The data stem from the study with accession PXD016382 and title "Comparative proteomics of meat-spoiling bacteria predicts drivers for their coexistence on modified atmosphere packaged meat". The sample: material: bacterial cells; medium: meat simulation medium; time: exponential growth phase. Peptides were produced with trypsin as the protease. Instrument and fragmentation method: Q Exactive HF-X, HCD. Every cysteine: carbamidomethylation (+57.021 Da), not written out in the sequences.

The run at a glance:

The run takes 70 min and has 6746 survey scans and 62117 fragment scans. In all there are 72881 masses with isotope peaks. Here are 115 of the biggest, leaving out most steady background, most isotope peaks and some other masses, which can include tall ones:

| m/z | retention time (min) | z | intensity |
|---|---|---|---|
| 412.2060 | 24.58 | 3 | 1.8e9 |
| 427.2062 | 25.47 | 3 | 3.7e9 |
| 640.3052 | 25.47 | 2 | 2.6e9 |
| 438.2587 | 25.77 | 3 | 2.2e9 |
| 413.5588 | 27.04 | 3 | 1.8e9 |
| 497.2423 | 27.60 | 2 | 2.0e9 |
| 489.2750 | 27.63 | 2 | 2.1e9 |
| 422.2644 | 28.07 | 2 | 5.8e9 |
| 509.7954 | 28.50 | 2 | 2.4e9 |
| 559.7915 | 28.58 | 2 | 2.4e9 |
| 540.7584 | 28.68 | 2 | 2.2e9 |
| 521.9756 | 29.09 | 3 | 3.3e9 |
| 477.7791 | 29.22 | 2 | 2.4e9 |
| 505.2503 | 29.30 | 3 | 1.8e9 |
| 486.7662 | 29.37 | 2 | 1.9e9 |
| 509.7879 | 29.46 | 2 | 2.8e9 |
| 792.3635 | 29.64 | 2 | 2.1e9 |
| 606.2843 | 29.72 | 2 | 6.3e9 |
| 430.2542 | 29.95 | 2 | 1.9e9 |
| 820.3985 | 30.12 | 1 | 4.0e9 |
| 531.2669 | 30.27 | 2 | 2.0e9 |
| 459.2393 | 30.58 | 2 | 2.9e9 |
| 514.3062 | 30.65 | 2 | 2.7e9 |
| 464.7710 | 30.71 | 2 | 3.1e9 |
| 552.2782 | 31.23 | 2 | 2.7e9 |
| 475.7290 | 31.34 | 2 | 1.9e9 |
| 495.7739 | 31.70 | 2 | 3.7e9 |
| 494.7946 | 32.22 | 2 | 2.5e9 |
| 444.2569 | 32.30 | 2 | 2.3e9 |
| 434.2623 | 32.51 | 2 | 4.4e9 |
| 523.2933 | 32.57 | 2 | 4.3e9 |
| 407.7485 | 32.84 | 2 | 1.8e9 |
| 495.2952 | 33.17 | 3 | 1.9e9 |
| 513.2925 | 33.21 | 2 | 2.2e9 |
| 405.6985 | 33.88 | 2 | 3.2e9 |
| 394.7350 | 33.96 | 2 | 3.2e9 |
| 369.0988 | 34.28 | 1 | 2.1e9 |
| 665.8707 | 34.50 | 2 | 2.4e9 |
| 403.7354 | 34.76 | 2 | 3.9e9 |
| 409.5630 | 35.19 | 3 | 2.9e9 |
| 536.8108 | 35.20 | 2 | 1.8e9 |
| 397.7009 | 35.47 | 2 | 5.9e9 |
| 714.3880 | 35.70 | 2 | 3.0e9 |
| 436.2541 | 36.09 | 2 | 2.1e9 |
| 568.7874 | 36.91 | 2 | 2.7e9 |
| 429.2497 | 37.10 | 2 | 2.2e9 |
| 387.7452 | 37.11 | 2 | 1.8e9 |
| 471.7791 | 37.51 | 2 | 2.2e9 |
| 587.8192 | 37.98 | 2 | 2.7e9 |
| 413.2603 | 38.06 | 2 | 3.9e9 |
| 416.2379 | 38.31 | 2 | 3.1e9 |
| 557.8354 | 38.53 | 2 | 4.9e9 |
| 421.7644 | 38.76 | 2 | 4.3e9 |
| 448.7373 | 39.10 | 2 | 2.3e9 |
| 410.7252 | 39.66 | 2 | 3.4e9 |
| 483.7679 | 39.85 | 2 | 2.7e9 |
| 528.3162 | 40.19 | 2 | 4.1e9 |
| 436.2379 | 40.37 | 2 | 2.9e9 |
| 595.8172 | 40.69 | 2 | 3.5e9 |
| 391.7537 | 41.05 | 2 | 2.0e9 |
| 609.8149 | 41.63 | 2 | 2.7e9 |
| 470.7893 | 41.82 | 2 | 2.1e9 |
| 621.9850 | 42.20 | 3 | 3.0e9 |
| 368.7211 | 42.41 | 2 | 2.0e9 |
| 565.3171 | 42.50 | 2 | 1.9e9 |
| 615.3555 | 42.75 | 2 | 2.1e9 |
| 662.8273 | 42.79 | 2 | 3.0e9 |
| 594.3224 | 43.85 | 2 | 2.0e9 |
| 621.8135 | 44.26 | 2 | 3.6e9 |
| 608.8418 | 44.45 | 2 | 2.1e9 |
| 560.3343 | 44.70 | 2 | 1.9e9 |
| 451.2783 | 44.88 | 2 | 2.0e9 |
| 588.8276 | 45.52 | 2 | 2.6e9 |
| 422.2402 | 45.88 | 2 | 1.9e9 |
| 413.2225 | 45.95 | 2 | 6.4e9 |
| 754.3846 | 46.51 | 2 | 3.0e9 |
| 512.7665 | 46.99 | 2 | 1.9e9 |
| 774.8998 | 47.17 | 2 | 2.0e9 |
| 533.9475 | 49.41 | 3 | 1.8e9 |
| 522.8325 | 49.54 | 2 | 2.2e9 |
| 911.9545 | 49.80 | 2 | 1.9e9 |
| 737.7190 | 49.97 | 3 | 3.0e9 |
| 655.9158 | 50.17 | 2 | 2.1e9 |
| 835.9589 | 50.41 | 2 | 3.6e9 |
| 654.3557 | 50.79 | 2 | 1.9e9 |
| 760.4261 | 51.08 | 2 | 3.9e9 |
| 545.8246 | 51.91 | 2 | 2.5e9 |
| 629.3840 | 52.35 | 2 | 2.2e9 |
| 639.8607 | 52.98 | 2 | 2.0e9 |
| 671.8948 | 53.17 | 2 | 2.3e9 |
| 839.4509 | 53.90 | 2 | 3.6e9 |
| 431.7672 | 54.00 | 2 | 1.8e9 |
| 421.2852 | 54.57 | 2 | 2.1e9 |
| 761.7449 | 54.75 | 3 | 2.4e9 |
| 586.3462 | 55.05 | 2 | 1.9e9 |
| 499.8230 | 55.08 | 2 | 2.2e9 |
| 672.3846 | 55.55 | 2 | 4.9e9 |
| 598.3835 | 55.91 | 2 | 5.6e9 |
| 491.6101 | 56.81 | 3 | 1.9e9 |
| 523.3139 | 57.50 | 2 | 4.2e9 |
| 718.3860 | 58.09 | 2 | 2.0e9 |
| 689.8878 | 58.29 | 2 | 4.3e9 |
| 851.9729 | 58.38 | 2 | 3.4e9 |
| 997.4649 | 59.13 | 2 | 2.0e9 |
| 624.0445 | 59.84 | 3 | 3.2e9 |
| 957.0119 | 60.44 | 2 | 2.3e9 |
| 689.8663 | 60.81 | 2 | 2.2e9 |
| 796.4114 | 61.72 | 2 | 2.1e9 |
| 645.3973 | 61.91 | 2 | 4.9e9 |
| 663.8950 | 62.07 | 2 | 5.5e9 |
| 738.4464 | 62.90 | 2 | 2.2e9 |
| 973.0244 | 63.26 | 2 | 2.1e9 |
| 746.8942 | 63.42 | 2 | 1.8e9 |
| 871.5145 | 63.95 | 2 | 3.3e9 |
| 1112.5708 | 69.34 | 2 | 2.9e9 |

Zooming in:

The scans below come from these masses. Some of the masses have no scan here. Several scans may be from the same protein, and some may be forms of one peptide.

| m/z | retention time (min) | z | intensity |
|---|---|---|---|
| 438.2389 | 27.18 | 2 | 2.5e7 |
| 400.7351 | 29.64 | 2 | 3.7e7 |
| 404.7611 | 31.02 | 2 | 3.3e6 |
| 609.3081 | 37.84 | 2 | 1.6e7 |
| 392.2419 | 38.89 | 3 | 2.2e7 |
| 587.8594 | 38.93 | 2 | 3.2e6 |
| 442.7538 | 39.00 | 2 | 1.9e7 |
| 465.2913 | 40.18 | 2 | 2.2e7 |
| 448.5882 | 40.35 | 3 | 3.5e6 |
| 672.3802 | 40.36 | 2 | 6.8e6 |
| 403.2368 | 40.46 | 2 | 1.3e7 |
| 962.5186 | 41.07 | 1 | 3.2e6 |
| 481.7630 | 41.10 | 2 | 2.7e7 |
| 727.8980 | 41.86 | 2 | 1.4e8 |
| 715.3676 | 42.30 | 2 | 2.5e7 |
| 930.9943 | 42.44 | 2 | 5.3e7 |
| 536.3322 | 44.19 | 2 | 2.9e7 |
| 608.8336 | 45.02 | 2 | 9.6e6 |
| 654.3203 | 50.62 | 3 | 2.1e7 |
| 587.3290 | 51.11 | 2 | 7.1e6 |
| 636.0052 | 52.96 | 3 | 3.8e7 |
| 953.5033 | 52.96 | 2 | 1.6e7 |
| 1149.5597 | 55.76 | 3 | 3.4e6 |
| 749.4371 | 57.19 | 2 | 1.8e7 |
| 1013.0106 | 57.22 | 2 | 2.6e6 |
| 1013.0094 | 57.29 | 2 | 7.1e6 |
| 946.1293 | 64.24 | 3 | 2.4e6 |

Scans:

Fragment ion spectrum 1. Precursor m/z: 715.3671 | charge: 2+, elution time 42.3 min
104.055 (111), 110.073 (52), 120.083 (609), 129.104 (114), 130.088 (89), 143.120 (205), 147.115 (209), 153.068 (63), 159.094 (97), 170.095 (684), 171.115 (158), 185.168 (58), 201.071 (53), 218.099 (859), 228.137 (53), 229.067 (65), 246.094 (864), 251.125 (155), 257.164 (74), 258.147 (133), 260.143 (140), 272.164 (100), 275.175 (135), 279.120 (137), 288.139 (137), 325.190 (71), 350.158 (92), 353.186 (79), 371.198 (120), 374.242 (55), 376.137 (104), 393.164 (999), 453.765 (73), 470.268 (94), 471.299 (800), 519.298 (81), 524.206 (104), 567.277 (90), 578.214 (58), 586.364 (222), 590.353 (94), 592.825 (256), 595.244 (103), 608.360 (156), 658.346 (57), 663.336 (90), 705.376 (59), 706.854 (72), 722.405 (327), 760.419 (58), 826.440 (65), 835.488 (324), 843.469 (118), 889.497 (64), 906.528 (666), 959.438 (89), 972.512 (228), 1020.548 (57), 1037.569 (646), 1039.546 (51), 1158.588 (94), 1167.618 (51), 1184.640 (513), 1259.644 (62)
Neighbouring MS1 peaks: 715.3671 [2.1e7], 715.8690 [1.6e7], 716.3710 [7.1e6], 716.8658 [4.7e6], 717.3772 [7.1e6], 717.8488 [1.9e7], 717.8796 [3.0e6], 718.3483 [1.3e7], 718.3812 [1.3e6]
Putative peptide: NMFMAINHPVQK
Certainty: almost certain, 99%
Ions assigned:
| m/z | ion |
|---|---|
| 147.115 | y1 |
| 275.175 | y2 |
| 374.242 | y3 |
| 471.299 | y4 |
| 608.360 | y5 |
| 722.405 | y6 |
| 835.488 | y7 |
| 906.528 | y8 |
| 453.765 | y8(2+) |
| 1037.569 | y9 |
| 1184.640 | y10 |
| 592.825 | y10(2+) |
| 658.346 | y11(2+) |
| 246.094 | b2 |
| 393.164 | b3 |
| 524.206 | b4 |
| 595.244 | b5 |
| 959.438 | b8 |
| 129.104 | y1-H2O |
| 130.088 | y1-NH3 |
| 257.164 | y2-H2O |
| 258.147 | y2-NH3 |
| 705.376 | y6-NH3 |
| 889.497 | y8-NH3 |
| 1020.548 | y9-NH3 |
| 1167.618 | y10-NH3 |
| 229.067 | b2-NH3 |
| 376.137 | b3-NH3 |
| 578.214 | b5-NH3 |
| 218.099 | a2 |
| 706.854 | precursor-NH3(2+) |
| 228.137 | internal IN |
| 251.125 | internal MF-CO |
| 279.120 | internal MF |
| 325.190 | internal PVQ |
| 350.158 | internal FMA |
| 104.055 | imm(M) |
| 110.073 | imm(H) |
| 120.083 | imm(F) |
Probable co-eluting peptide: AVTWEQEPQTLK (2+, m/z 715.38): b2 171.115, b3 272.164, y5 586.364, y7 843.469, y8 972.512, y9 1158.588, y10 1259.644

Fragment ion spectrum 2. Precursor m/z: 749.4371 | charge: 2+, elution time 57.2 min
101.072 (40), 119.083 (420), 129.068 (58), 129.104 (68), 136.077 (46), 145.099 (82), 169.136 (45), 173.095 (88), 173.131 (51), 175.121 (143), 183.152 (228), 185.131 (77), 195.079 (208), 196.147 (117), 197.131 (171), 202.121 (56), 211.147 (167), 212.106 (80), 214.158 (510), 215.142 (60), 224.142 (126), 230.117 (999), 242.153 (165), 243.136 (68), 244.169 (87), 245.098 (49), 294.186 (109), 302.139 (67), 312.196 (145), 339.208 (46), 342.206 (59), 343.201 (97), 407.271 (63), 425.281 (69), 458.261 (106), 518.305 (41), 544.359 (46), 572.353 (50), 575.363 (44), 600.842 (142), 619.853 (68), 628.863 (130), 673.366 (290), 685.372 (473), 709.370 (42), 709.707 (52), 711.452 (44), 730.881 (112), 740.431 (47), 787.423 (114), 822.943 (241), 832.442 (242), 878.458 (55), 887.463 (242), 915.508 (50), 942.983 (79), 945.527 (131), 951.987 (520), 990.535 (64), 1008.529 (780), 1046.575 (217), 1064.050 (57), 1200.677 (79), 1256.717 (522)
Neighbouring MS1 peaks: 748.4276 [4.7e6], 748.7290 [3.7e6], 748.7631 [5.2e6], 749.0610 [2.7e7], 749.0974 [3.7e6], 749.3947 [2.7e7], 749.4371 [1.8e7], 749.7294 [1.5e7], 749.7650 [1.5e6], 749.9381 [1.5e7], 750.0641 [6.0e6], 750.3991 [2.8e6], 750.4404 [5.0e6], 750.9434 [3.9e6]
Putative peptide: QIPLTLFPGQEVR
Certainty: almost certain, 99%
Ions assigned:
| m/z | ion |
|---|---|
| 175.121 | y1 |
| 685.372 | y6 |
| 832.442 | y7 |
| 945.527 | y8 |
| 1046.575 | y9 |
| 1256.717 | y11 |
| 628.863 | y11(2+) |
| 242.153 | b2 |
| 339.208 | b3 |
| 619.853 | y11-H2O(2+) |
| 224.142 | b2-H2O |
| 101.072 | a1 |
| 214.158 | a2 |
| 740.431 | precursor-H2O(2+) |
| 294.186 | internal PLT-H2O |
| 312.196 | internal PLT |
| 425.281 | internal IPLT |
| 572.353 | internal PLTLF |

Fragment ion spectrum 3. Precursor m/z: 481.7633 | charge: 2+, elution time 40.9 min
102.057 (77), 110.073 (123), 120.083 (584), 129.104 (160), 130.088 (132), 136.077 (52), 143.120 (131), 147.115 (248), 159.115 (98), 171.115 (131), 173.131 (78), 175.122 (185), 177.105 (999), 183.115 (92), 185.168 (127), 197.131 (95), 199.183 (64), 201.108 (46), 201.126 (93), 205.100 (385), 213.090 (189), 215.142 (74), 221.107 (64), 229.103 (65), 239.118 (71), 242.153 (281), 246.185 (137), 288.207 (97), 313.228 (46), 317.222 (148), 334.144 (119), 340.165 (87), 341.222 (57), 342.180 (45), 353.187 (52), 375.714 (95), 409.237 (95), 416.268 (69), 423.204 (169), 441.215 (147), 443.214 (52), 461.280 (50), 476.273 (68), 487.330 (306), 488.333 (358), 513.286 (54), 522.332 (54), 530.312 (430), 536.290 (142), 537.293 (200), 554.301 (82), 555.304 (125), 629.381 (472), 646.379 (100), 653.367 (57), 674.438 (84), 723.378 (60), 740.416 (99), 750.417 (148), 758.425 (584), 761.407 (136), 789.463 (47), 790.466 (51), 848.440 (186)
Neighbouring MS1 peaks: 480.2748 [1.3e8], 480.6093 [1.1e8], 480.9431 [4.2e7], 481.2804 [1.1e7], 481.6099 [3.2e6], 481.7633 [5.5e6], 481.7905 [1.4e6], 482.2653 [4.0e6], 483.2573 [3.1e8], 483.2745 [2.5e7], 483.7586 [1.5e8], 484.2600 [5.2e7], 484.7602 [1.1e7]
Putative peptide: GFEVNQLR
Certainty: almost certain, 99%
Ions assigned:
| m/z | ion |
|---|---|
| 175.122 | y1 |
| 288.207 | y2 |
| 416.268 | y3 |
| 530.312 | y4 |
| 629.381 | y5 |
| 758.425 | y6 |
| 205.100 | b2 |
| 334.144 | b3 |
| 513.286 | y4-NH3 |
| 740.416 | y6-H2O |
| 177.105 | a2 |
| 242.153 | internal QL |
| 342.180 | internal VNQ |
| 102.057 | imm(E) |
| 120.083 | imm(F) |
Probable co-eluting peptide: TTHTIPDSVGIAVK (3+, m/z 480.28): y1 147.115, y2 246.185, y3 317.222, b3 340.165, b4 441.215, y5 487.330, b5 554.301

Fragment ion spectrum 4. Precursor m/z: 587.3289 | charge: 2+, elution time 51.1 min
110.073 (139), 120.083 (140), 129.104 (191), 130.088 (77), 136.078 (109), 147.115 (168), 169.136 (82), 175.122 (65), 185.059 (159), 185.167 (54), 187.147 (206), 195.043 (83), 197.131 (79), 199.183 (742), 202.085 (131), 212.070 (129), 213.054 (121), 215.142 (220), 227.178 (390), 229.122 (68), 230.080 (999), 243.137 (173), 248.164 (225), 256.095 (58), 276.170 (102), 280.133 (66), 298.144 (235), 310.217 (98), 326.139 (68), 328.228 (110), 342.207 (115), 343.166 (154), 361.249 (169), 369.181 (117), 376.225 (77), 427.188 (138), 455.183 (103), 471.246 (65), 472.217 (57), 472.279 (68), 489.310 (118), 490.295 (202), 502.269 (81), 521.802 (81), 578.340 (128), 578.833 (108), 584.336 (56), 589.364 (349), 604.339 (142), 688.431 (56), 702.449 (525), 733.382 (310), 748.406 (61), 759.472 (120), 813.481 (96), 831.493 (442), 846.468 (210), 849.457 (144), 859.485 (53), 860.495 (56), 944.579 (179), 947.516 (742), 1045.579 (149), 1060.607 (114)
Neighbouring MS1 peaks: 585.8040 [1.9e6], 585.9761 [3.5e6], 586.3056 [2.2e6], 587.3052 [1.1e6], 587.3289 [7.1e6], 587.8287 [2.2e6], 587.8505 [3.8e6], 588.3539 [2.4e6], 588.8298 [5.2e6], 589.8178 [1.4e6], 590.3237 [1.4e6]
Putative peptide: DNLEIVELTK
Certainty: almost certain, 99%
Ions assigned:
| m/z | ion |
|---|---|
| 147.115 | y1 |
| 248.164 | y2 |
| 361.249 | y3 |
| 490.295 | y4 |
| 589.364 | y5 |
| 702.449 | y6 |
| 831.493 | y7 |
| 944.579 | y8 |
| 230.080 | b2 |
| 343.166 | b3 |
| 129.104 | y1-H2O |
| 130.088 | y1-NH3 |
| 472.279 | y4-H2O |
| 813.481 | y7-H2O |
| 212.070 | b2-H2O |
| 213.054 | b2-NH3 |
| 326.139 | b3-NH3 |
| 455.183 | b4-NH3 |
| 202.085 | a2 |
| 342.207 | internal EIV |
Probable co-eluting peptide: ILTLEDLQTK (2+, m/z 587.35): b2 227.178, b3 328.228, y3 376.225, y4 489.310, y5 604.339, y6 733.382, y7 846.468, y8 947.516, y9 1060.607

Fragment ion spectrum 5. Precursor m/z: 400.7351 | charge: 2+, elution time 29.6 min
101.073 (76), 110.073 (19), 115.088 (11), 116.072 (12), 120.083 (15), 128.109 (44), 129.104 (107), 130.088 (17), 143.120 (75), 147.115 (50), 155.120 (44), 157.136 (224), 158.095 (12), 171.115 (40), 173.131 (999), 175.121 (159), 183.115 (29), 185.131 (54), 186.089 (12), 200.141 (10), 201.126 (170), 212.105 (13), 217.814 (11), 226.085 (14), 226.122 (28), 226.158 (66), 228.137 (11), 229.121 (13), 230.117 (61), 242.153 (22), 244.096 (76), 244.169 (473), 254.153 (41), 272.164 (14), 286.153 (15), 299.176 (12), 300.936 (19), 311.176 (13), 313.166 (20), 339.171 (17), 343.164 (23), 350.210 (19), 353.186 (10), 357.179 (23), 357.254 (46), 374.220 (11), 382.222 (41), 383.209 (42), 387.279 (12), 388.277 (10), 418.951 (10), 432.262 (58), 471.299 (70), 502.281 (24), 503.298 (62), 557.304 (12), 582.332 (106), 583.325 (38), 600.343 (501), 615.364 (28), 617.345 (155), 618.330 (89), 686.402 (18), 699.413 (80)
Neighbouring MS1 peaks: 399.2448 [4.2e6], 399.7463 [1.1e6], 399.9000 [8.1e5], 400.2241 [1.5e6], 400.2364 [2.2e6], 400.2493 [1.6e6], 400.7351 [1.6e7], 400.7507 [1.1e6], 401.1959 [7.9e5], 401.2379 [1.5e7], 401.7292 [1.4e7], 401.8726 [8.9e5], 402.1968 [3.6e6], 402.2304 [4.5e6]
Putative peptide: TVENLPK
Certainty: almost certain, 99%
Ions assigned:
| m/z | ion |
|---|---|
| 147.115 | y1 |
| 244.169 | y2 |
| 357.254 | y3 |
| 471.299 | y4 |
| 600.343 | y5 |
| 699.413 | y6 |
| 350.210 | y6(2+) |
| 201.126 | b2 |
| 557.304 | b5 |
| 129.104 | y1-H2O |
| 130.088 | y1-NH3 |
| 226.158 | y2-H2O |
| 582.332 | y5-H2O |
| 183.115 | b2-H2O |
| 173.131 | a2 |
| 200.141 | internal NL-CO |
| 226.085 | internal EN-H2O |
| 228.137 | internal NL |
| 229.121 | internal VE |
| 244.096 | internal EN |
| 339.171 | internal ENL-H2O |
| 343.164 | internal VEN |
| 357.179 | internal ENL |
Probable co-eluting peptide: LAIQQAR (2+, m/z 400.25): y1 175.121, b2 185.131, y3 374.220, y4 502.281, y5 615.364, y6 686.402

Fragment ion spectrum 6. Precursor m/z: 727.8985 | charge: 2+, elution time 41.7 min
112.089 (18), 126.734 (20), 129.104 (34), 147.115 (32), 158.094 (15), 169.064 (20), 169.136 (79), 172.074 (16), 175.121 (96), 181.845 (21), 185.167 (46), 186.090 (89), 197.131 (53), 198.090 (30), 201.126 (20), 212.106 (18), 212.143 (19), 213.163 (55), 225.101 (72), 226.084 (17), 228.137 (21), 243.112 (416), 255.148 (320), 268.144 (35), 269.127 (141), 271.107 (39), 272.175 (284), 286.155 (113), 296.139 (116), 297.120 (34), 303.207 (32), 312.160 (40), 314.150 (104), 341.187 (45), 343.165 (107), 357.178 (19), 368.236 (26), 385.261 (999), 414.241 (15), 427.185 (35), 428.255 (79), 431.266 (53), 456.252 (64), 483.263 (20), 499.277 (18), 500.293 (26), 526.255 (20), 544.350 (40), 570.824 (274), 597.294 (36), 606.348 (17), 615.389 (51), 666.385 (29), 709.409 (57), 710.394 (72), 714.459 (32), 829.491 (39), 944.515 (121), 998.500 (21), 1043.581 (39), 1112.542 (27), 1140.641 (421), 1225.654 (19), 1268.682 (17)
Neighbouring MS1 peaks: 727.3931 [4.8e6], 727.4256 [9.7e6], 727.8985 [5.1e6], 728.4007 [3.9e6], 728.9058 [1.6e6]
Putative peptide: no peptide assigned

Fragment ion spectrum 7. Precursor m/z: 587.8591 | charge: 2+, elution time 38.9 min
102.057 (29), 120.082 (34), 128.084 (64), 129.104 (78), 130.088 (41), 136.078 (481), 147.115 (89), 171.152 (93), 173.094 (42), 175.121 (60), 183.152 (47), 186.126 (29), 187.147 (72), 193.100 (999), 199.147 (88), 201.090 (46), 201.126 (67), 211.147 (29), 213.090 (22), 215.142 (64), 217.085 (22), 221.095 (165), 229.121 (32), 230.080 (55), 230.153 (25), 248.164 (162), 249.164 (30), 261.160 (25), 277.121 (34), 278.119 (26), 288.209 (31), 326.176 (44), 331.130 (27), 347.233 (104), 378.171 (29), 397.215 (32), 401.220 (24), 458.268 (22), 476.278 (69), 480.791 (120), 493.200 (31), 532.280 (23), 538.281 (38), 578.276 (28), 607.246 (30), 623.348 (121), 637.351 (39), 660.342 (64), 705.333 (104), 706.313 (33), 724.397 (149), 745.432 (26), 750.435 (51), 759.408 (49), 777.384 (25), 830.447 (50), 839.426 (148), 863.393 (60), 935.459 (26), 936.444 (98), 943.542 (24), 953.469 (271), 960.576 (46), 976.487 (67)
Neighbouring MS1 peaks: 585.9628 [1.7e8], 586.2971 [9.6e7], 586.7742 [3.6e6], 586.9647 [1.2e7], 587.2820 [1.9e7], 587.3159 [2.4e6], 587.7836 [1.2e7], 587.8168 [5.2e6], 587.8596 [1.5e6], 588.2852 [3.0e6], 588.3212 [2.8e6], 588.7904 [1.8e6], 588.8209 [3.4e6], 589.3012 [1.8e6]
Putative peptide: ITPIIVHPER
Certainty: highly likely, 90%
Ions assigned:
| m/z | ion |
|---|---|
| 175.121 | y1 |
| 401.220 | y3 |
| 538.281 | y4 |
| 637.351 | y5 |
| 750.435 | y6 |
| 960.576 | y8 |
| 480.791 | y8(2+) |
| 215.142 | b2 |
| 943.542 | y8-NH3 |
| 187.147 | a2 |
| 102.057 | imm(E) |

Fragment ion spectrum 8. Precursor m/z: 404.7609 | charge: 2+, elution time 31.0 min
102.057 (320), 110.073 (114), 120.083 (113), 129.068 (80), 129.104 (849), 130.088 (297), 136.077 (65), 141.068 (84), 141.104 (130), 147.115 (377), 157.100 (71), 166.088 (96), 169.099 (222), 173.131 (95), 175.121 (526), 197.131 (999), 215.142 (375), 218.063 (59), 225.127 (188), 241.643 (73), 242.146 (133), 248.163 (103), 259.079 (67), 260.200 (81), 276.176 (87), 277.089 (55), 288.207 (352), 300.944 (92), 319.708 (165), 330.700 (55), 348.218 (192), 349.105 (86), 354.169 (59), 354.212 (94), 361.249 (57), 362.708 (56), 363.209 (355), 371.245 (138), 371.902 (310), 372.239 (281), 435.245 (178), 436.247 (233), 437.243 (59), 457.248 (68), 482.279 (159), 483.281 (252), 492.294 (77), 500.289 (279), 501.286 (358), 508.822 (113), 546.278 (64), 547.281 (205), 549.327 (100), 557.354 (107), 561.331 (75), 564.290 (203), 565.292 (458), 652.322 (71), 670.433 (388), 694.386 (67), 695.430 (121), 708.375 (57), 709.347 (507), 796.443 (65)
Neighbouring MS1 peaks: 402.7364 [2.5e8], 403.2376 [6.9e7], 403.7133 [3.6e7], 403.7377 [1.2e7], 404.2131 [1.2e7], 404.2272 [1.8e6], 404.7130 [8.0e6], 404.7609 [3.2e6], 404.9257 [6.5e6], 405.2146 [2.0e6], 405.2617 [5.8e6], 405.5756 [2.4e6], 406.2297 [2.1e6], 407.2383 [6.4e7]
Putative peptide: IGHGIALK
Certainty: more likely than not, 75%
Other contenders: something unlisted, less likely, 25%
Ions assigned:
| m/z | ion |
|---|---|
| 147.115 | y1 |
| 260.200 | y2 |
| 319.708 | y6(2+) |
| 695.430 | y7 |
| 348.218 | y7(2+) |
| 549.327 | b6 |
| 129.104 | y1-H2O |
| 130.088 | y1-NH3 |
| 110.073 | imm(H) |

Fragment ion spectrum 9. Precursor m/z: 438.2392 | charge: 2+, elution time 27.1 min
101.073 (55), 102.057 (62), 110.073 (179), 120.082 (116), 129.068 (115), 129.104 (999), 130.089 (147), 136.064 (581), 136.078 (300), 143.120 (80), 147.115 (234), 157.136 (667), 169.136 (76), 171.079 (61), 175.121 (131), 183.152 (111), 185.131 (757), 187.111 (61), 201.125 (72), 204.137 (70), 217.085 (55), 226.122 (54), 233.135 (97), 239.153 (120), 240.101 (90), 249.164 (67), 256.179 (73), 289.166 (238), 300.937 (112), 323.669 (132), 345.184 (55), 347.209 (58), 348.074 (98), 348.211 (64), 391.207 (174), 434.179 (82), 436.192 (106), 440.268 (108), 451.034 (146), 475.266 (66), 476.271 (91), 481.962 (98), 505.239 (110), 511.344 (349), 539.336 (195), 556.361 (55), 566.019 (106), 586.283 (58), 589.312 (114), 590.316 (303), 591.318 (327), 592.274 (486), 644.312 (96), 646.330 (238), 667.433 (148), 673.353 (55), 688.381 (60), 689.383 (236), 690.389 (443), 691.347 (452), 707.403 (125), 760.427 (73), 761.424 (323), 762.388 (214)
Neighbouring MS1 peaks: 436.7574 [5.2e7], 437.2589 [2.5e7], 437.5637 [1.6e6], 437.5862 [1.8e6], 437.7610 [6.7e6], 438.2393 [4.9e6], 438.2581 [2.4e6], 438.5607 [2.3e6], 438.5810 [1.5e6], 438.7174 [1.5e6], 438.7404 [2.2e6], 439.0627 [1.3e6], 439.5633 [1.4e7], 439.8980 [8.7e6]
Putative peptide: LAVSTDNR
Certainty: almost certain, 99%
Ions assigned:
| m/z | ion |
|---|---|
| 175.121 | y1 |
| 289.166 | y2 |
| 505.239 | y4 |
| 592.274 | y5 |
| 691.347 | y6 |
| 762.388 | y7 |
| 185.131 | b2 |
| 157.136 | a2 |
Probable co-eluting peptide: VRPSVKPICEK (3+, m/z 438.26): y1 147.115, b2 256.179, y3 436.192, b4 440.268, b5 539.336, y5 646.330, b6 667.433

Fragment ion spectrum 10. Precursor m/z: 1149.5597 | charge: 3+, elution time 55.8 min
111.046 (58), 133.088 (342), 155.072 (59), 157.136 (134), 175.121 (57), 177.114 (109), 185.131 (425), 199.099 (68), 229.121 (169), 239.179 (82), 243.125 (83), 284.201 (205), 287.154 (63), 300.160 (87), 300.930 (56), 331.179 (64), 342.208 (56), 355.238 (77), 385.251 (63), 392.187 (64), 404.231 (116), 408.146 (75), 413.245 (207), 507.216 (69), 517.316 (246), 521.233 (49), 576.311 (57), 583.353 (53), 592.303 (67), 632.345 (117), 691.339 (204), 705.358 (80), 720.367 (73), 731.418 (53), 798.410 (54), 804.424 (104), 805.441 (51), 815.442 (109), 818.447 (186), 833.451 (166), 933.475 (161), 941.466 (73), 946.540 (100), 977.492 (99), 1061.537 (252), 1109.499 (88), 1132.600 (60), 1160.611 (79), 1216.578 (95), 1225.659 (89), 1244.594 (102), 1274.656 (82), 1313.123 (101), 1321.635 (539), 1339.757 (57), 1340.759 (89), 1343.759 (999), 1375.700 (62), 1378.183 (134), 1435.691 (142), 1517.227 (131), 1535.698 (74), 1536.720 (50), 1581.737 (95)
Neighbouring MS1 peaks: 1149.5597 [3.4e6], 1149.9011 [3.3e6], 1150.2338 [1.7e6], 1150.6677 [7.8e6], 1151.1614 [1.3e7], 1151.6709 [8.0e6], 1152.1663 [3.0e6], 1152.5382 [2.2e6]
Putative peptide: LAVEYDLPITLHAGECGCATNVQDSVDLGATR via the M+1 peak
Certainty: almost certain, 99%
Ions assigned:
| m/z | ion |
|---|---|
| 175.121 | y1 |
| 404.231 | y4 |
| 517.316 | y5 |
| 632.345 | y6 |
| 731.418 | y7 |
| 818.447 | y8 |
| 933.475 | y9 |
| 1061.537 | y10 |
| 1160.611 | y11 |
| 1274.656 | y12 |
| 1375.700 | y13 |
| 1109.499 | y21(2+) |
| 1321.635 | y25(2+) |
| 1378.183 | y26(2+) |
| 1435.691 | y27(2+) |
| 1517.227 | y28(2+) |
| 1581.737 | y29(2+) |
| 185.131 | b2 |
| 284.201 | b3 |
| 413.245 | b4 |
| 576.311 | b5 |
| 691.339 | b6 |
| 804.424 | b7 |
| 1313.123 | y25-NH3(2+) |
| 157.136 | a2 |
| 385.251 | a4 |
| 229.121 | internal VE |
| 300.160 | internal AVE |
| 392.187 | internal VEY |
| 408.146 | internal EYD |
| 507.216 | internal VEYD |
| 521.233 | internal EYDL |

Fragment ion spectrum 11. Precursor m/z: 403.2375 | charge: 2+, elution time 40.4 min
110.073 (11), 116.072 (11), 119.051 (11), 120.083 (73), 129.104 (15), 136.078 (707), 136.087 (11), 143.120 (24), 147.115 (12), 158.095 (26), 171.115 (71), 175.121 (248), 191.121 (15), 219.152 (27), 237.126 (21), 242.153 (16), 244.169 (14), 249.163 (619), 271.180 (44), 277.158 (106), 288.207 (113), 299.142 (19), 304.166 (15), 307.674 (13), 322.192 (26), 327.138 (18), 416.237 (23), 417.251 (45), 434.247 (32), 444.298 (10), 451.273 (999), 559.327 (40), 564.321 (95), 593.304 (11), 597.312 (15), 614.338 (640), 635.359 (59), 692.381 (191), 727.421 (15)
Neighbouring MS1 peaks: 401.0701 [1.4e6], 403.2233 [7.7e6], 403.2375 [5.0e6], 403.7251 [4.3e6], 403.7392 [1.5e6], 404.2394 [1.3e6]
Putative peptide: LGAFIER
Certainty: almost certain, 99%
Ions assigned:
| m/z | ion |
|---|---|
| 175.121 | y1 |
| 304.166 | y2 |
| 417.251 | y3 |
| 564.321 | y4 |
| 635.359 | y5 |
| 692.381 | y6 |
| 171.115 | b2 |
| 242.153 | b3 |
| 158.095 | y1-NH3 |
| 143.120 | a2 |
| 120.083 | imm(F) |

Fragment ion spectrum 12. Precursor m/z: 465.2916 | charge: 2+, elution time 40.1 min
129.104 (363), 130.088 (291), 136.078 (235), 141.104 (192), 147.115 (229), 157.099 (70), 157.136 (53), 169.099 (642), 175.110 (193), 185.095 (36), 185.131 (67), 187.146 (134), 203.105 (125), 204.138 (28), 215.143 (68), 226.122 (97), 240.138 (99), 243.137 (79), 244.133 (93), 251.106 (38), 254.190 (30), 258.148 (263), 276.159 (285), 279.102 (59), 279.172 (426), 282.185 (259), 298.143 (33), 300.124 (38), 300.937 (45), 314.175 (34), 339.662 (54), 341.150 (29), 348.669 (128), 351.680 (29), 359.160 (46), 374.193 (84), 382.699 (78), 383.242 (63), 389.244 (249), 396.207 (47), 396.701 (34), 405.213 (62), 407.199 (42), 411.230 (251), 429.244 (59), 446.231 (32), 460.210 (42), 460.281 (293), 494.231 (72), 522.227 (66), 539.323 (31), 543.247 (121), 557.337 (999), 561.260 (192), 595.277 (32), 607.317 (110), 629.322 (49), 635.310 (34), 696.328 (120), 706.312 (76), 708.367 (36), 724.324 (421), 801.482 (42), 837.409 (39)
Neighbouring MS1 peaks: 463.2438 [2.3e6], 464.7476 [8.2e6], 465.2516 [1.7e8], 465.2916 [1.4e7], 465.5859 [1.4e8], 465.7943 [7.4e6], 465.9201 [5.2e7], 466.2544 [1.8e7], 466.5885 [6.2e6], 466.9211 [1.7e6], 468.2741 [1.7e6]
Putative peptide: KEVLALEK
Certainty: more likely than not, 75%
Other contenders: KEAIVEIK, less likely, 10%; something unlisted, less likely, 15%
The evidence is split between these peptides.
Ions assigned (first sequence):
| m/z | ion |
|---|---|
| 147.115 | y1 |
| 276.159 | y2 |
| 389.244 | y3 |
| 460.281 | y4 |
| 801.482 | y7 |
| 258.148 | b2 |
| 129.104 | y1-H2O |
| 130.088 | y1-NH3 |
| 240.138 | b2-H2O |
| 314.175 | internal ALE |

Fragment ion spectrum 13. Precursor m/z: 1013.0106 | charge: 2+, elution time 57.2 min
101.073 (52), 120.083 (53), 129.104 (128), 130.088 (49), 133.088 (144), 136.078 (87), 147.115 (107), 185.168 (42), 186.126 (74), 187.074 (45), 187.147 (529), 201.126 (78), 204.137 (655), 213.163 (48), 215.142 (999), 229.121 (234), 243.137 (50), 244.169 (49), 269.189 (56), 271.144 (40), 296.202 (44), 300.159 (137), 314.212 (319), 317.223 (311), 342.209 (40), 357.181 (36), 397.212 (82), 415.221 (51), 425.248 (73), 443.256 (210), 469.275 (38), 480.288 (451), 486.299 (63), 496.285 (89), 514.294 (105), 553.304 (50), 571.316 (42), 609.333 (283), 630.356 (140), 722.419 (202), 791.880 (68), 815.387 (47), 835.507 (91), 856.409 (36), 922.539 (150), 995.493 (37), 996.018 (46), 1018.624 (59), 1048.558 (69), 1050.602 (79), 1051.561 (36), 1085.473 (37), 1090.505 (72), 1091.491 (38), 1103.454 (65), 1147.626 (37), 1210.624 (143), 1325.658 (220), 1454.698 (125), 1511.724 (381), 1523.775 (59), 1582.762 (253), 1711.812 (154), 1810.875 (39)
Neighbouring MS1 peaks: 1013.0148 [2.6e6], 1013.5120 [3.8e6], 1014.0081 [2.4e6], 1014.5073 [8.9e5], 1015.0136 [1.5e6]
Putative peptide: TLVEAGEDCQSLLEYIGK
Certainty: almost certain, 99%
Ions assigned:
| m/z | ion |
|---|---|
| 147.115 | y1 |
| 204.137 | y2 |
| 317.223 | y3 |
| 480.288 | y4 |
| 609.333 | y5 |
| 722.419 | y6 |
| 835.507 | y7 |
| 922.539 | y8 |
| 1050.602 | y9 |
| 1210.624 | y10 |
| 1325.658 | y11 |
| 1454.698 | y12 |
| 1511.724 | y13 |
| 1582.762 | y14 |
| 791.880 | y14(2+) |
| 1711.812 | y15 |
| 856.409 | y15(2+) |
| 1810.875 | y16 |
| 215.142 | b2 |
| 314.212 | b3 |
| 443.256 | b4 |
| 514.294 | b5 |
| 571.316 | b6 |
| 815.387 | b8 |
| 129.104 | y1-H2O |
| 130.088 | y1-NH3 |
| 186.126 | y2-H2O |
| 296.202 | b3-H2O |
| 425.248 | b4-H2O |
| 496.285 | b5-H2O |
| 553.304 | b6-H2O |
| 1085.473 | b10-H2O |
| 187.147 | a2 |
| 486.299 | a5 |
| 185.168 | internal LV-CO |
| 187.074 | internal GE |
| 201.126 | internal SL |
| 213.163 | internal LV |
| 229.121 | internal VE |
| 243.137 | internal LE |
| 300.159 | internal VEA |
| 342.209 | internal LVE |
| 357.181 | internal VEAG |
| 101.073 | imm(Q) |
| 136.078 | imm(Y) |

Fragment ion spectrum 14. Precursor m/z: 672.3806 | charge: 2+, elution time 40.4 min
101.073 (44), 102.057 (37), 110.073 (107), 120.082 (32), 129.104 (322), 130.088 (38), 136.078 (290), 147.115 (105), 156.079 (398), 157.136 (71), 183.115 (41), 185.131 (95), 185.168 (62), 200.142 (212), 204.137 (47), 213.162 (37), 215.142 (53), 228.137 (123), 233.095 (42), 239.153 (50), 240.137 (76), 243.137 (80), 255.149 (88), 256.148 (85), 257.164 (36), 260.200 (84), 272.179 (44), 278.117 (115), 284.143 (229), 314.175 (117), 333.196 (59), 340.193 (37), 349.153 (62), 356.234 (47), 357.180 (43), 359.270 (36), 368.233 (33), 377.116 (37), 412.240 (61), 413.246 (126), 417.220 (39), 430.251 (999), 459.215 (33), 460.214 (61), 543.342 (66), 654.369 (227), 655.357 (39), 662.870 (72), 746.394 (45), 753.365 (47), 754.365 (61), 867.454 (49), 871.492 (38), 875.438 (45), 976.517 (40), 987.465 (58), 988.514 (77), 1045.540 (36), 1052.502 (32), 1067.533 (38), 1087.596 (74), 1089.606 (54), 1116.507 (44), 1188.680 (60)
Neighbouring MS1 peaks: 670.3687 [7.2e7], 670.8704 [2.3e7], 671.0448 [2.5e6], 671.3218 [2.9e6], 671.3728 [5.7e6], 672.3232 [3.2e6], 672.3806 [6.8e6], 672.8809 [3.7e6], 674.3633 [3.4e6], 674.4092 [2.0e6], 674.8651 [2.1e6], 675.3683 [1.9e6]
Putative peptide: KQVLESYQLVH
Certainty: almost certain, 99%
Ions assigned:
| m/z | ion |
|---|---|
| 156.079 | y1 |
| 255.149 | y2 |
| 368.233 | y3 |
| 746.394 | y6 |
| 875.438 | y7 |
| 988.514 | y8 |
| 1087.596 | y9 |
| 257.164 | b2 |
| 356.234 | b3 |
| 976.517 | b8 |
| 1089.606 | b9 |
| 1188.680 | b10 |
| 239.153 | b2-H2O |
| 240.137 | b2-NH3 |
| 101.073 | imm(Q) |
| 102.057 | imm(E) |
| 110.073 | imm(H) |
| 136.078 | imm(Y) |

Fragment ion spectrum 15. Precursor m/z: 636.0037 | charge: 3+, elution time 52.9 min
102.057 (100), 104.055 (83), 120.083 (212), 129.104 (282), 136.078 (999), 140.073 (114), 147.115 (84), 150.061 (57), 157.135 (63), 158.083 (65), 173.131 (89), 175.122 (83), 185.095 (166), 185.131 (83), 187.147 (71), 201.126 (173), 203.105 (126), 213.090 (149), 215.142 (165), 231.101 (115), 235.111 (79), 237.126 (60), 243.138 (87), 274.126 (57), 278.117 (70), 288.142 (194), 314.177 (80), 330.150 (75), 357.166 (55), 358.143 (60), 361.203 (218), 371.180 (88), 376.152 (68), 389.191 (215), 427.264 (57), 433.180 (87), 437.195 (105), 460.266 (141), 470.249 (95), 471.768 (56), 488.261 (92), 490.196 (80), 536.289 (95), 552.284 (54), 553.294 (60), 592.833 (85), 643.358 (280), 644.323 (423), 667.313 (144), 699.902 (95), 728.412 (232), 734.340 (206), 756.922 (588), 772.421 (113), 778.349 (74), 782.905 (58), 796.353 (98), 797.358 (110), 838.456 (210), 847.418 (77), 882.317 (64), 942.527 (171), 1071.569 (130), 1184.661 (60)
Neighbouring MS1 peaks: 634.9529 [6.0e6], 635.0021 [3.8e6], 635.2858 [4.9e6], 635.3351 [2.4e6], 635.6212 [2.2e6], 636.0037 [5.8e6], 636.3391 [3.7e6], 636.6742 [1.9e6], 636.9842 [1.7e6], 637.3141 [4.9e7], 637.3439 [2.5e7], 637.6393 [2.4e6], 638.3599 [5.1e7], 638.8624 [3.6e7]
Putative peptide: ETYGGLTLEGLKPGEWR
Certainty: almost certain, 99%
Ions assigned:
| m/z | ion |
|---|---|
| 175.122 | y1 |
| 361.203 | y2 |
| 644.323 | y5 |
| 772.421 | y6 |
| 942.527 | y8 |
| 471.768 | y8(2+) |
| 1071.569 | y9 |
| 536.289 | y9(2+) |
| 1184.661 | y10 |
| 592.833 | y10(2+) |
| 643.358 | y11(2+) |
| 699.902 | y12(2+) |
| 728.412 | y13(2+) |
| 756.922 | y14(2+) |
| 838.456 | y15(2+) |
| 231.101 | b2 |
| 213.090 | b2-H2O |
| 376.152 | b3-H2O |
| 433.180 | b4-H2O |
| 490.196 | b5-H2O |
| 102.057 | a1 |
| 203.105 | a2 |
| 187.147 | internal LT-CO |
| 215.142 | internal LT |
| 243.138 | internal LE |
| 278.117 | internal YGG |
| 136.078 | imm(Y) |

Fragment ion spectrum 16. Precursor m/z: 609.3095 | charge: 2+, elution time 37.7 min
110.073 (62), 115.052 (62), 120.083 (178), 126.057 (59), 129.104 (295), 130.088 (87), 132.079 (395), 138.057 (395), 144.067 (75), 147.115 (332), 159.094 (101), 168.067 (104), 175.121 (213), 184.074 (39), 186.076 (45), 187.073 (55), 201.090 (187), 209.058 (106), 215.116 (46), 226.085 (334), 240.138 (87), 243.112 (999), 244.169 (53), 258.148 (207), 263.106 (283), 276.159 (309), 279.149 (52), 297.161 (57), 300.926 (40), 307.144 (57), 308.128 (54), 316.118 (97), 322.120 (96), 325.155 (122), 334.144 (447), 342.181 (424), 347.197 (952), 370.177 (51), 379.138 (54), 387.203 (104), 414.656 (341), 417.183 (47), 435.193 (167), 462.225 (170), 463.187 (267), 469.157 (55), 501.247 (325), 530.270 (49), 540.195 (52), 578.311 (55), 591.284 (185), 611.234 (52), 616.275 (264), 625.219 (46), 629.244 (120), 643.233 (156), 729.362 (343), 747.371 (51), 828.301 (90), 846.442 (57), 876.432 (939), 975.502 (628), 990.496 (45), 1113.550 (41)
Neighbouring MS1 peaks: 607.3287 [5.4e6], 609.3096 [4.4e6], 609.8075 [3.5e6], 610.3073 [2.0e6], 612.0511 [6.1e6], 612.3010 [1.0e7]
Putative peptide: NQVFIDNPDR
Certainty: almost certain, 99%
Ions assigned:
| m/z | ion |
|---|---|
| 175.121 | y1 |
| 387.203 | y3 |
| 501.247 | y4 |
| 616.275 | y5 |
| 729.362 | y6 |
| 876.432 | y7 |
| 975.502 | y8 |
| 243.112 | b2 |
| 342.181 | b3 |
| 370.177 | y3-NH3 |
| 226.085 | b2-NH3 |
| 325.155 | b3-NH3 |
| 215.116 | a2 |
| 120.083 | imm(F) |

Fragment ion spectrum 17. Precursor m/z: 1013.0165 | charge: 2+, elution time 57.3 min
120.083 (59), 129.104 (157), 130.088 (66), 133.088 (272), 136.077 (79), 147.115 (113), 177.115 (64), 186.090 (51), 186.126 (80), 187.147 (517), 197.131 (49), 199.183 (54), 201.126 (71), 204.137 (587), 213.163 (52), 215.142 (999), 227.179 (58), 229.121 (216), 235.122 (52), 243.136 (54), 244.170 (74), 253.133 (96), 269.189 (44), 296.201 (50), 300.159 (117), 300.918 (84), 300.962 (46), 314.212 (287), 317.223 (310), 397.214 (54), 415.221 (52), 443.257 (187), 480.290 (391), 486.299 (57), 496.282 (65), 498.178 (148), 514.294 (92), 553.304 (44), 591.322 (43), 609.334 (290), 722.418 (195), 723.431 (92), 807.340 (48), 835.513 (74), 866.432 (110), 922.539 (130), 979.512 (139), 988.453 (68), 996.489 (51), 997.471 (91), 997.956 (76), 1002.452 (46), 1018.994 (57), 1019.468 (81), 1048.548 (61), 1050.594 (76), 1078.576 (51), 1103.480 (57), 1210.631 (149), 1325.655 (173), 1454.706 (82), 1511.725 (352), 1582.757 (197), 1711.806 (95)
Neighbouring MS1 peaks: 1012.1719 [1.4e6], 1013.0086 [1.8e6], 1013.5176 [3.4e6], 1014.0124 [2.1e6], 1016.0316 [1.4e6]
The same precursor as scan 13 and at about the same time. Shared peaks include that scan's y8, y9, y10, y11, y12, y13, y14 and y15.
Putative peptide: TLVEAGEDCQSLLEYIGK
Certainty: highly likely, 90%
Ions assigned:
| m/z | ion |
|---|---|
| 147.115 | y1 |
| 204.137 | y2 |
| 317.223 | y3 |
| 480.290 | y4 |
| 609.334 | y5 |
| 722.418 | y6 |
| 835.513 | y7 |
| 922.539 | y8 |
| 1050.594 | y9 |
| 1210.631 | y10 |
| 1325.655 | y11 |
| 1454.706 | y12 |
| 1511.725 | y13 |
| 1582.757 | y14 |
| 1711.806 | y15 |
| 215.142 | b2 |
| 314.212 | b3 |
| 443.257 | b4 |
| 514.294 | b5 |
| 1103.480 | b10 |
| 129.104 | y1-H2O |
| 130.088 | y1-NH3 |
| 186.126 | y2-H2O |
| 591.322 | y5-H2O |
| 197.131 | b2-H2O |
| 296.201 | b3-H2O |
| 496.282 | b5-H2O |
| 553.304 | b6-H2O |
| 187.147 | a2 |
| 486.299 | a5 |
| 199.183 | internal LL-CO |
| 201.126 | internal SL |
| 213.163 | internal LV |
| 227.179 | internal LL |
| 229.121 | internal VE |
| 243.136 | internal LE |
| 300.159 | internal VEA |
| 136.077 | imm(Y) |

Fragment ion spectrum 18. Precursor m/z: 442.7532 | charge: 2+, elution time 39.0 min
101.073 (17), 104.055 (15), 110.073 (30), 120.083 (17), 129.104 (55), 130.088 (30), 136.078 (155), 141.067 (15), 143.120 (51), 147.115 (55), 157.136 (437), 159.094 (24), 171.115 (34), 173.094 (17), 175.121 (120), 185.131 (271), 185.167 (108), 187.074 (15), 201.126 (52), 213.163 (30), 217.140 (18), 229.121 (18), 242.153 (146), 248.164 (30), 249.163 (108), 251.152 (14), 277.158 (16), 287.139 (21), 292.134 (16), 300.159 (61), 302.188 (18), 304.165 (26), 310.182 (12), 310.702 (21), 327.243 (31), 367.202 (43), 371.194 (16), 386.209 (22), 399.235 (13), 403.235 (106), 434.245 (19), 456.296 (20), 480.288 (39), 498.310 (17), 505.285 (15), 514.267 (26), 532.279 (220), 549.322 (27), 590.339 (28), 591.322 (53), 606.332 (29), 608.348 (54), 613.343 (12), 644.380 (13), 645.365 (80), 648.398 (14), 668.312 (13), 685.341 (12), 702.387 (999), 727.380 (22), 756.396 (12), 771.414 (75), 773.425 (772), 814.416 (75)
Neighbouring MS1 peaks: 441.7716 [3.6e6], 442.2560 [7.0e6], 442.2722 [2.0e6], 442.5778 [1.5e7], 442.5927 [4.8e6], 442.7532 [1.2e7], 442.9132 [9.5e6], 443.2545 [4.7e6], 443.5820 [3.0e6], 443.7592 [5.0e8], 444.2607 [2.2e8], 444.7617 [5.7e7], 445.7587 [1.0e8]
Putative peptide: LYQIGYK
Certainty: highly likely, 90%
Ions assigned:
| m/z | ion |
|---|---|
| 147.115 | y1 |
| 310.182 | y2 |
| 367.202 | y3 |
| 480.288 | y4 |
| 608.348 | y5 |
| 771.414 | y6 |
| 386.209 | y6(2+) |
| 277.158 | b2 |
| 129.104 | y1-H2O |
| 130.088 | y1-NH3 |
| 591.322 | y5-NH3 |
| 249.163 | a2 |
| 434.245 | precursor-NH3(2+) |
| 101.073 | imm(Q) |
| 136.078 | imm(Y) |
Probable co-eluting peptide: VLADISNDTHLK (3+, m/z 442.58): b2 213.163, y4 498.310, y5 613.343, y6 727.380, y7 814.416

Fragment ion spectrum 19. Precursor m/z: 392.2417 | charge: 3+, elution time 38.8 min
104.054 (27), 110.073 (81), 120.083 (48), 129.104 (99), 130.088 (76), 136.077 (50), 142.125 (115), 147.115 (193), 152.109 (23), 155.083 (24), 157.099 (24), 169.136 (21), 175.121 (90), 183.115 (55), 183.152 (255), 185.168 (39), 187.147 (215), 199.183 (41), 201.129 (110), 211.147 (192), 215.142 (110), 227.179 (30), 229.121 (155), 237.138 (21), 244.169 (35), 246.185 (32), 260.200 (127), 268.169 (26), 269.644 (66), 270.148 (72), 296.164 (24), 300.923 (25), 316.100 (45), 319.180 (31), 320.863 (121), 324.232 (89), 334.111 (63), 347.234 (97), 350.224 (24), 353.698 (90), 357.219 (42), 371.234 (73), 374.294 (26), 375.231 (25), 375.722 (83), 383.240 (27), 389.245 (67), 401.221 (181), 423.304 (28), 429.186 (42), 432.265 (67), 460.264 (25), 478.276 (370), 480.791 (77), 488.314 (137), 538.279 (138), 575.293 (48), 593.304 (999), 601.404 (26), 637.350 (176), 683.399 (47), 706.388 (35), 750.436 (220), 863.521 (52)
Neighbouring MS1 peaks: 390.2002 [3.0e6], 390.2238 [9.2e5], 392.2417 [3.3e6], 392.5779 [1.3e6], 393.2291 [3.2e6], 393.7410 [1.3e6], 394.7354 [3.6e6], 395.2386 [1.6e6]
Same neutral mass as scan 7, at another charge and at about the same time. The peaks in common include scan 7's b2, y1, y3, y4, y5, y6 and y8(2+).
Putative peptide: ITPIIVHPER
Certainty: almost certain, 99%
Ions assigned:
| m/z | ion |
|---|---|
| 175.121 | y1 |
| 401.221 | y3 |
| 538.279 | y4 |
| 269.644 | y4(2+) |
| 637.350 | y5 |
| 319.180 | y5(2+) |
| 750.436 | y6 |
| 375.722 | y6(2+) |
| 863.521 | y7 |
| 432.265 | y7(2+) |
| 480.791 | y8(2+) |
| 320.863 | y8(3+) |
| 215.142 | b2 |
| 187.147 | a2 |
| 324.232 | internal PII |
| 350.224 | internal IVH |
| 423.304 | internal PIIV |
| 110.073 | imm(H) |

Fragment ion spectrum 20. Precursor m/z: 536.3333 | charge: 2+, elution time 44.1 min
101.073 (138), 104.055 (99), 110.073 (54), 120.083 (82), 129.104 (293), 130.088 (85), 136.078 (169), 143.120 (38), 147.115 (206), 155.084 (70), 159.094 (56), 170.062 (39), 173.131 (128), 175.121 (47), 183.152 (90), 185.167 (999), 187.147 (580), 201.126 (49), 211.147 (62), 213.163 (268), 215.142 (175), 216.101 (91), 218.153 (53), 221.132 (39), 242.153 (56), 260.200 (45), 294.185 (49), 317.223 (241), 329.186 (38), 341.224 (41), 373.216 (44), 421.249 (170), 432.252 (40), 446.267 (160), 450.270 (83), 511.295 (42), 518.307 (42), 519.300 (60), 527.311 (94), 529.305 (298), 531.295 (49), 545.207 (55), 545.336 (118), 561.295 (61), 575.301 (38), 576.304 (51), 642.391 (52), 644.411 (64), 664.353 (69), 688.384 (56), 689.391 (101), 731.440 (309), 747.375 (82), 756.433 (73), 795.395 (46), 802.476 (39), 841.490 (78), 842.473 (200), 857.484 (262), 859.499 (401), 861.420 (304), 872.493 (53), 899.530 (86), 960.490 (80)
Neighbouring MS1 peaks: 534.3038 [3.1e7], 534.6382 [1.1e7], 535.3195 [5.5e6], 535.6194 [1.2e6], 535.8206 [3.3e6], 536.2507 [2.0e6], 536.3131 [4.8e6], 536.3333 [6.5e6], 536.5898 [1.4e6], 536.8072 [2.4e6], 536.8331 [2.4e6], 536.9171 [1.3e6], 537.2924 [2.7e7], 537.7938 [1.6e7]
Putative peptide: VIQSVVEGLK
Certainty: almost certain, 99%
Ions assigned:
| m/z | ion |
|---|---|
| 147.115 | y1 |
| 260.200 | y2 |
| 317.223 | y3 |
| 446.267 | y4 |
| 545.336 | y5 |
| 644.411 | y6 |
| 731.440 | y7 |
| 859.499 | y8 |
| 213.163 | b2 |
| 341.224 | b3 |
| 129.104 | y1-H2O |
| 130.088 | y1-NH3 |
| 841.490 | y8-H2O |
| 842.473 | y8-NH3 |
| 421.249 | y8-H2O(2+) |
| 185.167 | a2 |
| 216.101 | internal QS |
| 242.153 | internal IQ |
| 329.186 | internal IQS |
| 101.073 | imm(Q) |

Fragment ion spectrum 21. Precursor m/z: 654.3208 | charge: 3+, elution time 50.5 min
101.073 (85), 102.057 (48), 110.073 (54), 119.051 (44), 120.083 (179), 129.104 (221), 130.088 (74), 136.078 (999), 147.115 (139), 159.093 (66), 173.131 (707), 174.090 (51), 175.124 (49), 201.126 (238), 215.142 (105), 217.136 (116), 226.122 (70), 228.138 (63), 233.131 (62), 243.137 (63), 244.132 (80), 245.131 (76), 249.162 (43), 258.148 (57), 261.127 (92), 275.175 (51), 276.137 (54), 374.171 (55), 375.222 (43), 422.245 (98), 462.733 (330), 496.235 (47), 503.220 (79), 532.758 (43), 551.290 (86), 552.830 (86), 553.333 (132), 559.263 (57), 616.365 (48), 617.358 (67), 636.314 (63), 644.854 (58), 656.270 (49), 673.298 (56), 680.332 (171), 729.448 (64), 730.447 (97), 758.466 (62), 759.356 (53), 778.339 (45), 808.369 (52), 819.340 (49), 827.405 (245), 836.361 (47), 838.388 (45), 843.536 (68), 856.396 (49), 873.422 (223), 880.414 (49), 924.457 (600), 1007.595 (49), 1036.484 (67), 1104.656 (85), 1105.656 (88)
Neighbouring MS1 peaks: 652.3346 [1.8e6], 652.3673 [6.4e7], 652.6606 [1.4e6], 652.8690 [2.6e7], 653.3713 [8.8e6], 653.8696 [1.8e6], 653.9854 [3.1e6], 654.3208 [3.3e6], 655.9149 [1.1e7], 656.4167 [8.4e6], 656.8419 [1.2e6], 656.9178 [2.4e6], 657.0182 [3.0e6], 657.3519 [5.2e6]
Putative peptide: TVDKWENYPFEEFQK via the M+1 peak
Certainty: almost certain, 99%
Ions assigned:
| m/z | ion |
|---|---|
| 147.115 | y1 |
| 275.175 | y2 |
| 422.245 | y3 |
| 551.290 | y4 |
| 680.332 | y5 |
| 827.405 | y6 |
| 924.457 | y7 |
| 462.733 | y7(2+) |
| 880.414 | y13(2+) |
| 201.126 | b2 |
| 873.422 | b7 |
| 1036.484 | b8 |
| 129.104 | y1-H2O |
| 130.088 | y1-NH3 |
| 258.148 | y2-NH3 |
| 856.396 | b7-NH3 |
| 173.131 | a2 |
| 217.136 | internal PF-CO |
| 233.131 | internal YP-CO |
| 244.132 | internal DK |
| 245.131 | internal PF |
| 261.127 | internal YP |
| 276.137 | internal FQ |
| 503.220 | internal PFEE |
| 101.073 | imm(Q) |
| 102.057 | imm(E) |
| 120.083 | imm(F) |
| 136.078 | imm(Y) |
| 159.093 | imm(W) |

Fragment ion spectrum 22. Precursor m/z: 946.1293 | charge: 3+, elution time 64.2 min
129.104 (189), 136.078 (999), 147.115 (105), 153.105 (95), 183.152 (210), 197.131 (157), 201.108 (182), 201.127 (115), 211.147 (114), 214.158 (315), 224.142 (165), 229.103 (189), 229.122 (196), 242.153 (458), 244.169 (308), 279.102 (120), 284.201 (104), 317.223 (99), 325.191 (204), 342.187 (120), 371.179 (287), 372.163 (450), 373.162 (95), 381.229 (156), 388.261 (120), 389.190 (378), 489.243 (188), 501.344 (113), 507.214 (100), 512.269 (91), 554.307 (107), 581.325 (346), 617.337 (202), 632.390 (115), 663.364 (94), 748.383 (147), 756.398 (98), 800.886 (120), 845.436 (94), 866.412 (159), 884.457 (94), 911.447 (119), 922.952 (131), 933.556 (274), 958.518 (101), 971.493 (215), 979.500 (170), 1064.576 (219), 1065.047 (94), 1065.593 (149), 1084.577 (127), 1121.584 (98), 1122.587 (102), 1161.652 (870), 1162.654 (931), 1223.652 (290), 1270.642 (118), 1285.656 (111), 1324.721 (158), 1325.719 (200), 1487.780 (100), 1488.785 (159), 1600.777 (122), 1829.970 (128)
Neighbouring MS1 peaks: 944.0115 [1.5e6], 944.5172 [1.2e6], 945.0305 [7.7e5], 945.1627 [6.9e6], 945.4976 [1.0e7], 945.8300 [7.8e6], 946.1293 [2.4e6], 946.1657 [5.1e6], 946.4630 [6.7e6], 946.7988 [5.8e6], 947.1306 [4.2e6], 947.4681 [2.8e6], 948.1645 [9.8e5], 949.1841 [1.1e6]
Putative peptide: LDYDTTGLLLMTNDGELSQMLMHPK
Certainty: highly likely, 90%
Ions assigned:
| m/z | ion |
|---|---|
| 147.115 | y1 |
| 244.169 | y2 |
| 381.229 | y3 |
| 512.269 | y4 |
| 756.398 | y6 |
| 884.457 | y7 |
| 971.493 | y8 |
| 1084.577 | y9 |
| 1270.642 | y11 |
| 1600.777 | y14 |
| 800.886 | y14(2+) |
| 866.412 | y15(2+) |
| 922.952 | y16(2+) |
| 979.500 | y17(2+) |
| 229.122 | b2 |
| 507.214 | b4 |
| 129.104 | y1-H2O |
| 201.127 | a2 |
| 284.201 | internal GLL |
| 136.078 | imm(Y) |

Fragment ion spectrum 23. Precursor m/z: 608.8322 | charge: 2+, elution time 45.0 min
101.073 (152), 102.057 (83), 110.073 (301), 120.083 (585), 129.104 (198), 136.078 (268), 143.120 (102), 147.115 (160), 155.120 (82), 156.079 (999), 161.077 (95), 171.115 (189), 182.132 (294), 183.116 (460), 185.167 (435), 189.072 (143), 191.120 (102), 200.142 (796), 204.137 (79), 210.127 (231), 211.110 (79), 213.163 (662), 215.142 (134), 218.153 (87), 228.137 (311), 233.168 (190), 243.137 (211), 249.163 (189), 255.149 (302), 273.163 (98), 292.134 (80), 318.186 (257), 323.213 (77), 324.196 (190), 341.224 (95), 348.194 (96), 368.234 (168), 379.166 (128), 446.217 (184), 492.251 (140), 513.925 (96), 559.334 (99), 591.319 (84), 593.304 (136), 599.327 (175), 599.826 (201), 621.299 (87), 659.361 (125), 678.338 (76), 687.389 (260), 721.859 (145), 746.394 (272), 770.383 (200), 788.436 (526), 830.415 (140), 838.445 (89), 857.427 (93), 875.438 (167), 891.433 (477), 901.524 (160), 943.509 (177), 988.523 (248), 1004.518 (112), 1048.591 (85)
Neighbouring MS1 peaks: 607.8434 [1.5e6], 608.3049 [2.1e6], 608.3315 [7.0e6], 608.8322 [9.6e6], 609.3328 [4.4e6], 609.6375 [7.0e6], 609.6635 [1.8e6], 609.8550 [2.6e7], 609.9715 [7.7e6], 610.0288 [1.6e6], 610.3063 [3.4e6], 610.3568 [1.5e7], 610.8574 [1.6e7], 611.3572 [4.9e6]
Putative peptide: QVLESYQLVH via the M+1 peak
Certainty: almost certain, 99%
Ions assigned:
| m/z | ion |
|---|---|
| 156.079 | y1 |
| 255.149 | y2 |
| 368.234 | y3 |
| 659.361 | y5 |
| 746.394 | y6 |
| 875.438 | y7 |
| 988.523 | y8 |
| 228.137 | b2 |
| 341.224 | b3 |
| 857.427 | y7-H2O |
| 210.127 | b2-H2O |
| 211.110 | b2-NH3 |
| 323.213 | b3-H2O |
| 324.196 | b3-NH3 |
| 830.415 | b7-H2O |
| 943.509 | b8-H2O |
| 101.073 | a1 |
| 200.142 | a2 |
| 599.327 | precursor-H2O(2+) |
| 379.166 | internal SYQ |
| 492.251 | internal SYQL |
| 102.057 | imm(E) |
| 110.073 | imm(H) |
| 136.078 | imm(Y) |
| 599.826 | precursor-H2O(2+) M+1 |

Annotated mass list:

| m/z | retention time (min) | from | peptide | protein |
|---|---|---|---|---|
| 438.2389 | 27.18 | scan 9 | LAVSTDNR | add |
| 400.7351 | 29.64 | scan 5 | TVENLPK | add |
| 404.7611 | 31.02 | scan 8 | IGHGIALK (uncertain) | add, if the peptide is right |
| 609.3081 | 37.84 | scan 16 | NQVFIDNPDR | Tyrosine-protein phosphatase (A0A7Z8D1G4) |
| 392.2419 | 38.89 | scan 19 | ITPIIVHPER | Tyrosine-protein phosphatase (A0A7Z8D1G4) |
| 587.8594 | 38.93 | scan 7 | ITPIIVHPER | Tyrosine-protein phosphatase (A0A7Z8D1G4) |
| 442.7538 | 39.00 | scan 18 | LYQIGYK | add |
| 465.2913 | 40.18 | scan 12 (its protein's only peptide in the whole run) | KEVLALEK (uncertain) | metE, if the peptide is right (rests on one peptide) |
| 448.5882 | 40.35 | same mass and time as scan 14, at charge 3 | KQVLESYQLVH | add |
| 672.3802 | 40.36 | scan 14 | KQVLESYQLVH | add |
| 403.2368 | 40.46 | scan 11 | LGAFIER | Tyrosine-protein phosphatase (A0A7Z8D1G4) |
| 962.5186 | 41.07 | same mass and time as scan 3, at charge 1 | GFEVNQLR | Pseudouridine synthase (A0AAW8R9C4) |
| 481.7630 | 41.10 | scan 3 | GFEVNQLR | Pseudouridine synthase (A0AAW8R9C4) |
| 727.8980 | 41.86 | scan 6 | unknown | - |
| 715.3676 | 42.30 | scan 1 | NMFMAINHPVQK | Pseudouridine synthase (A0AAW8R9C4) |
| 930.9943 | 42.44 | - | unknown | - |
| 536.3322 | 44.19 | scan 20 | VIQSVVEGLK | add |
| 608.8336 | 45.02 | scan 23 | QVLESYQLVH via the M+1 peak | add |
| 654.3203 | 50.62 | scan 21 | TVDKWENYPFEEFQK via the M+1 peak | add |
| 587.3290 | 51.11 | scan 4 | DNLEIVELTK | add |
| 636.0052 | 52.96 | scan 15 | ETYGGLTLEGLKPGEWR | Pseudouridine synthase (A0AAW8R9C4) |
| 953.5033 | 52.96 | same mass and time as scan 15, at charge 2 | ETYGGLTLEGLKPGEWR | Pseudouridine synthase (A0AAW8R9C4) |
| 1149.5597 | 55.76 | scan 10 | LAVEYDLPITLHAGECGCATNVQDSVDLGATR via the M+1 peak | add |
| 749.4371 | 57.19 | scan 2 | QIPLTLFPGQEVR | Tyrosine-protein phosphatase (A0A7Z8D1G4) |
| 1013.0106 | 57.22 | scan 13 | TLVEAGEDCQSLLEYIGK | add |
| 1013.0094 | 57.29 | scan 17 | TLVEAGEDCQSLLEYIGK | add |
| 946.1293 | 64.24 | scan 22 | LDYDTTGLLLMTNDGELSQMLMHPK | Pseudouridine synthase (A0AAW8R9C4) |

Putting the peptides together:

- Scans 1, 3, 15 and 22: 4 peptides of Pseudouridine synthase (MX635_04115, A0AAW8R9C4). These scans cover residues 101-125, 192-203, 207-223 and 227-234 of its 245 residues.
- Scans 2, 7, 11, 16 and 19: 4 peptides of Tyrosine-protein phosphatase (CKN69_01925, A0A7Z8D1G4). These scans cover residues 70-82 and 131-157 of its 255 residues.
- Scans 4, 5, 9, 10, 13, 14, 17, 18, 20, 21 and 23: 10 peptides of adenosine deaminase (add, A0A7Z8D1R0). These scans cover residues 8-14, 50-67, 119-128, 152-161, 191-222, 258-272, 277-284, 301-307 and 332-342 of its 342 residues. Scan 8 may belong here too.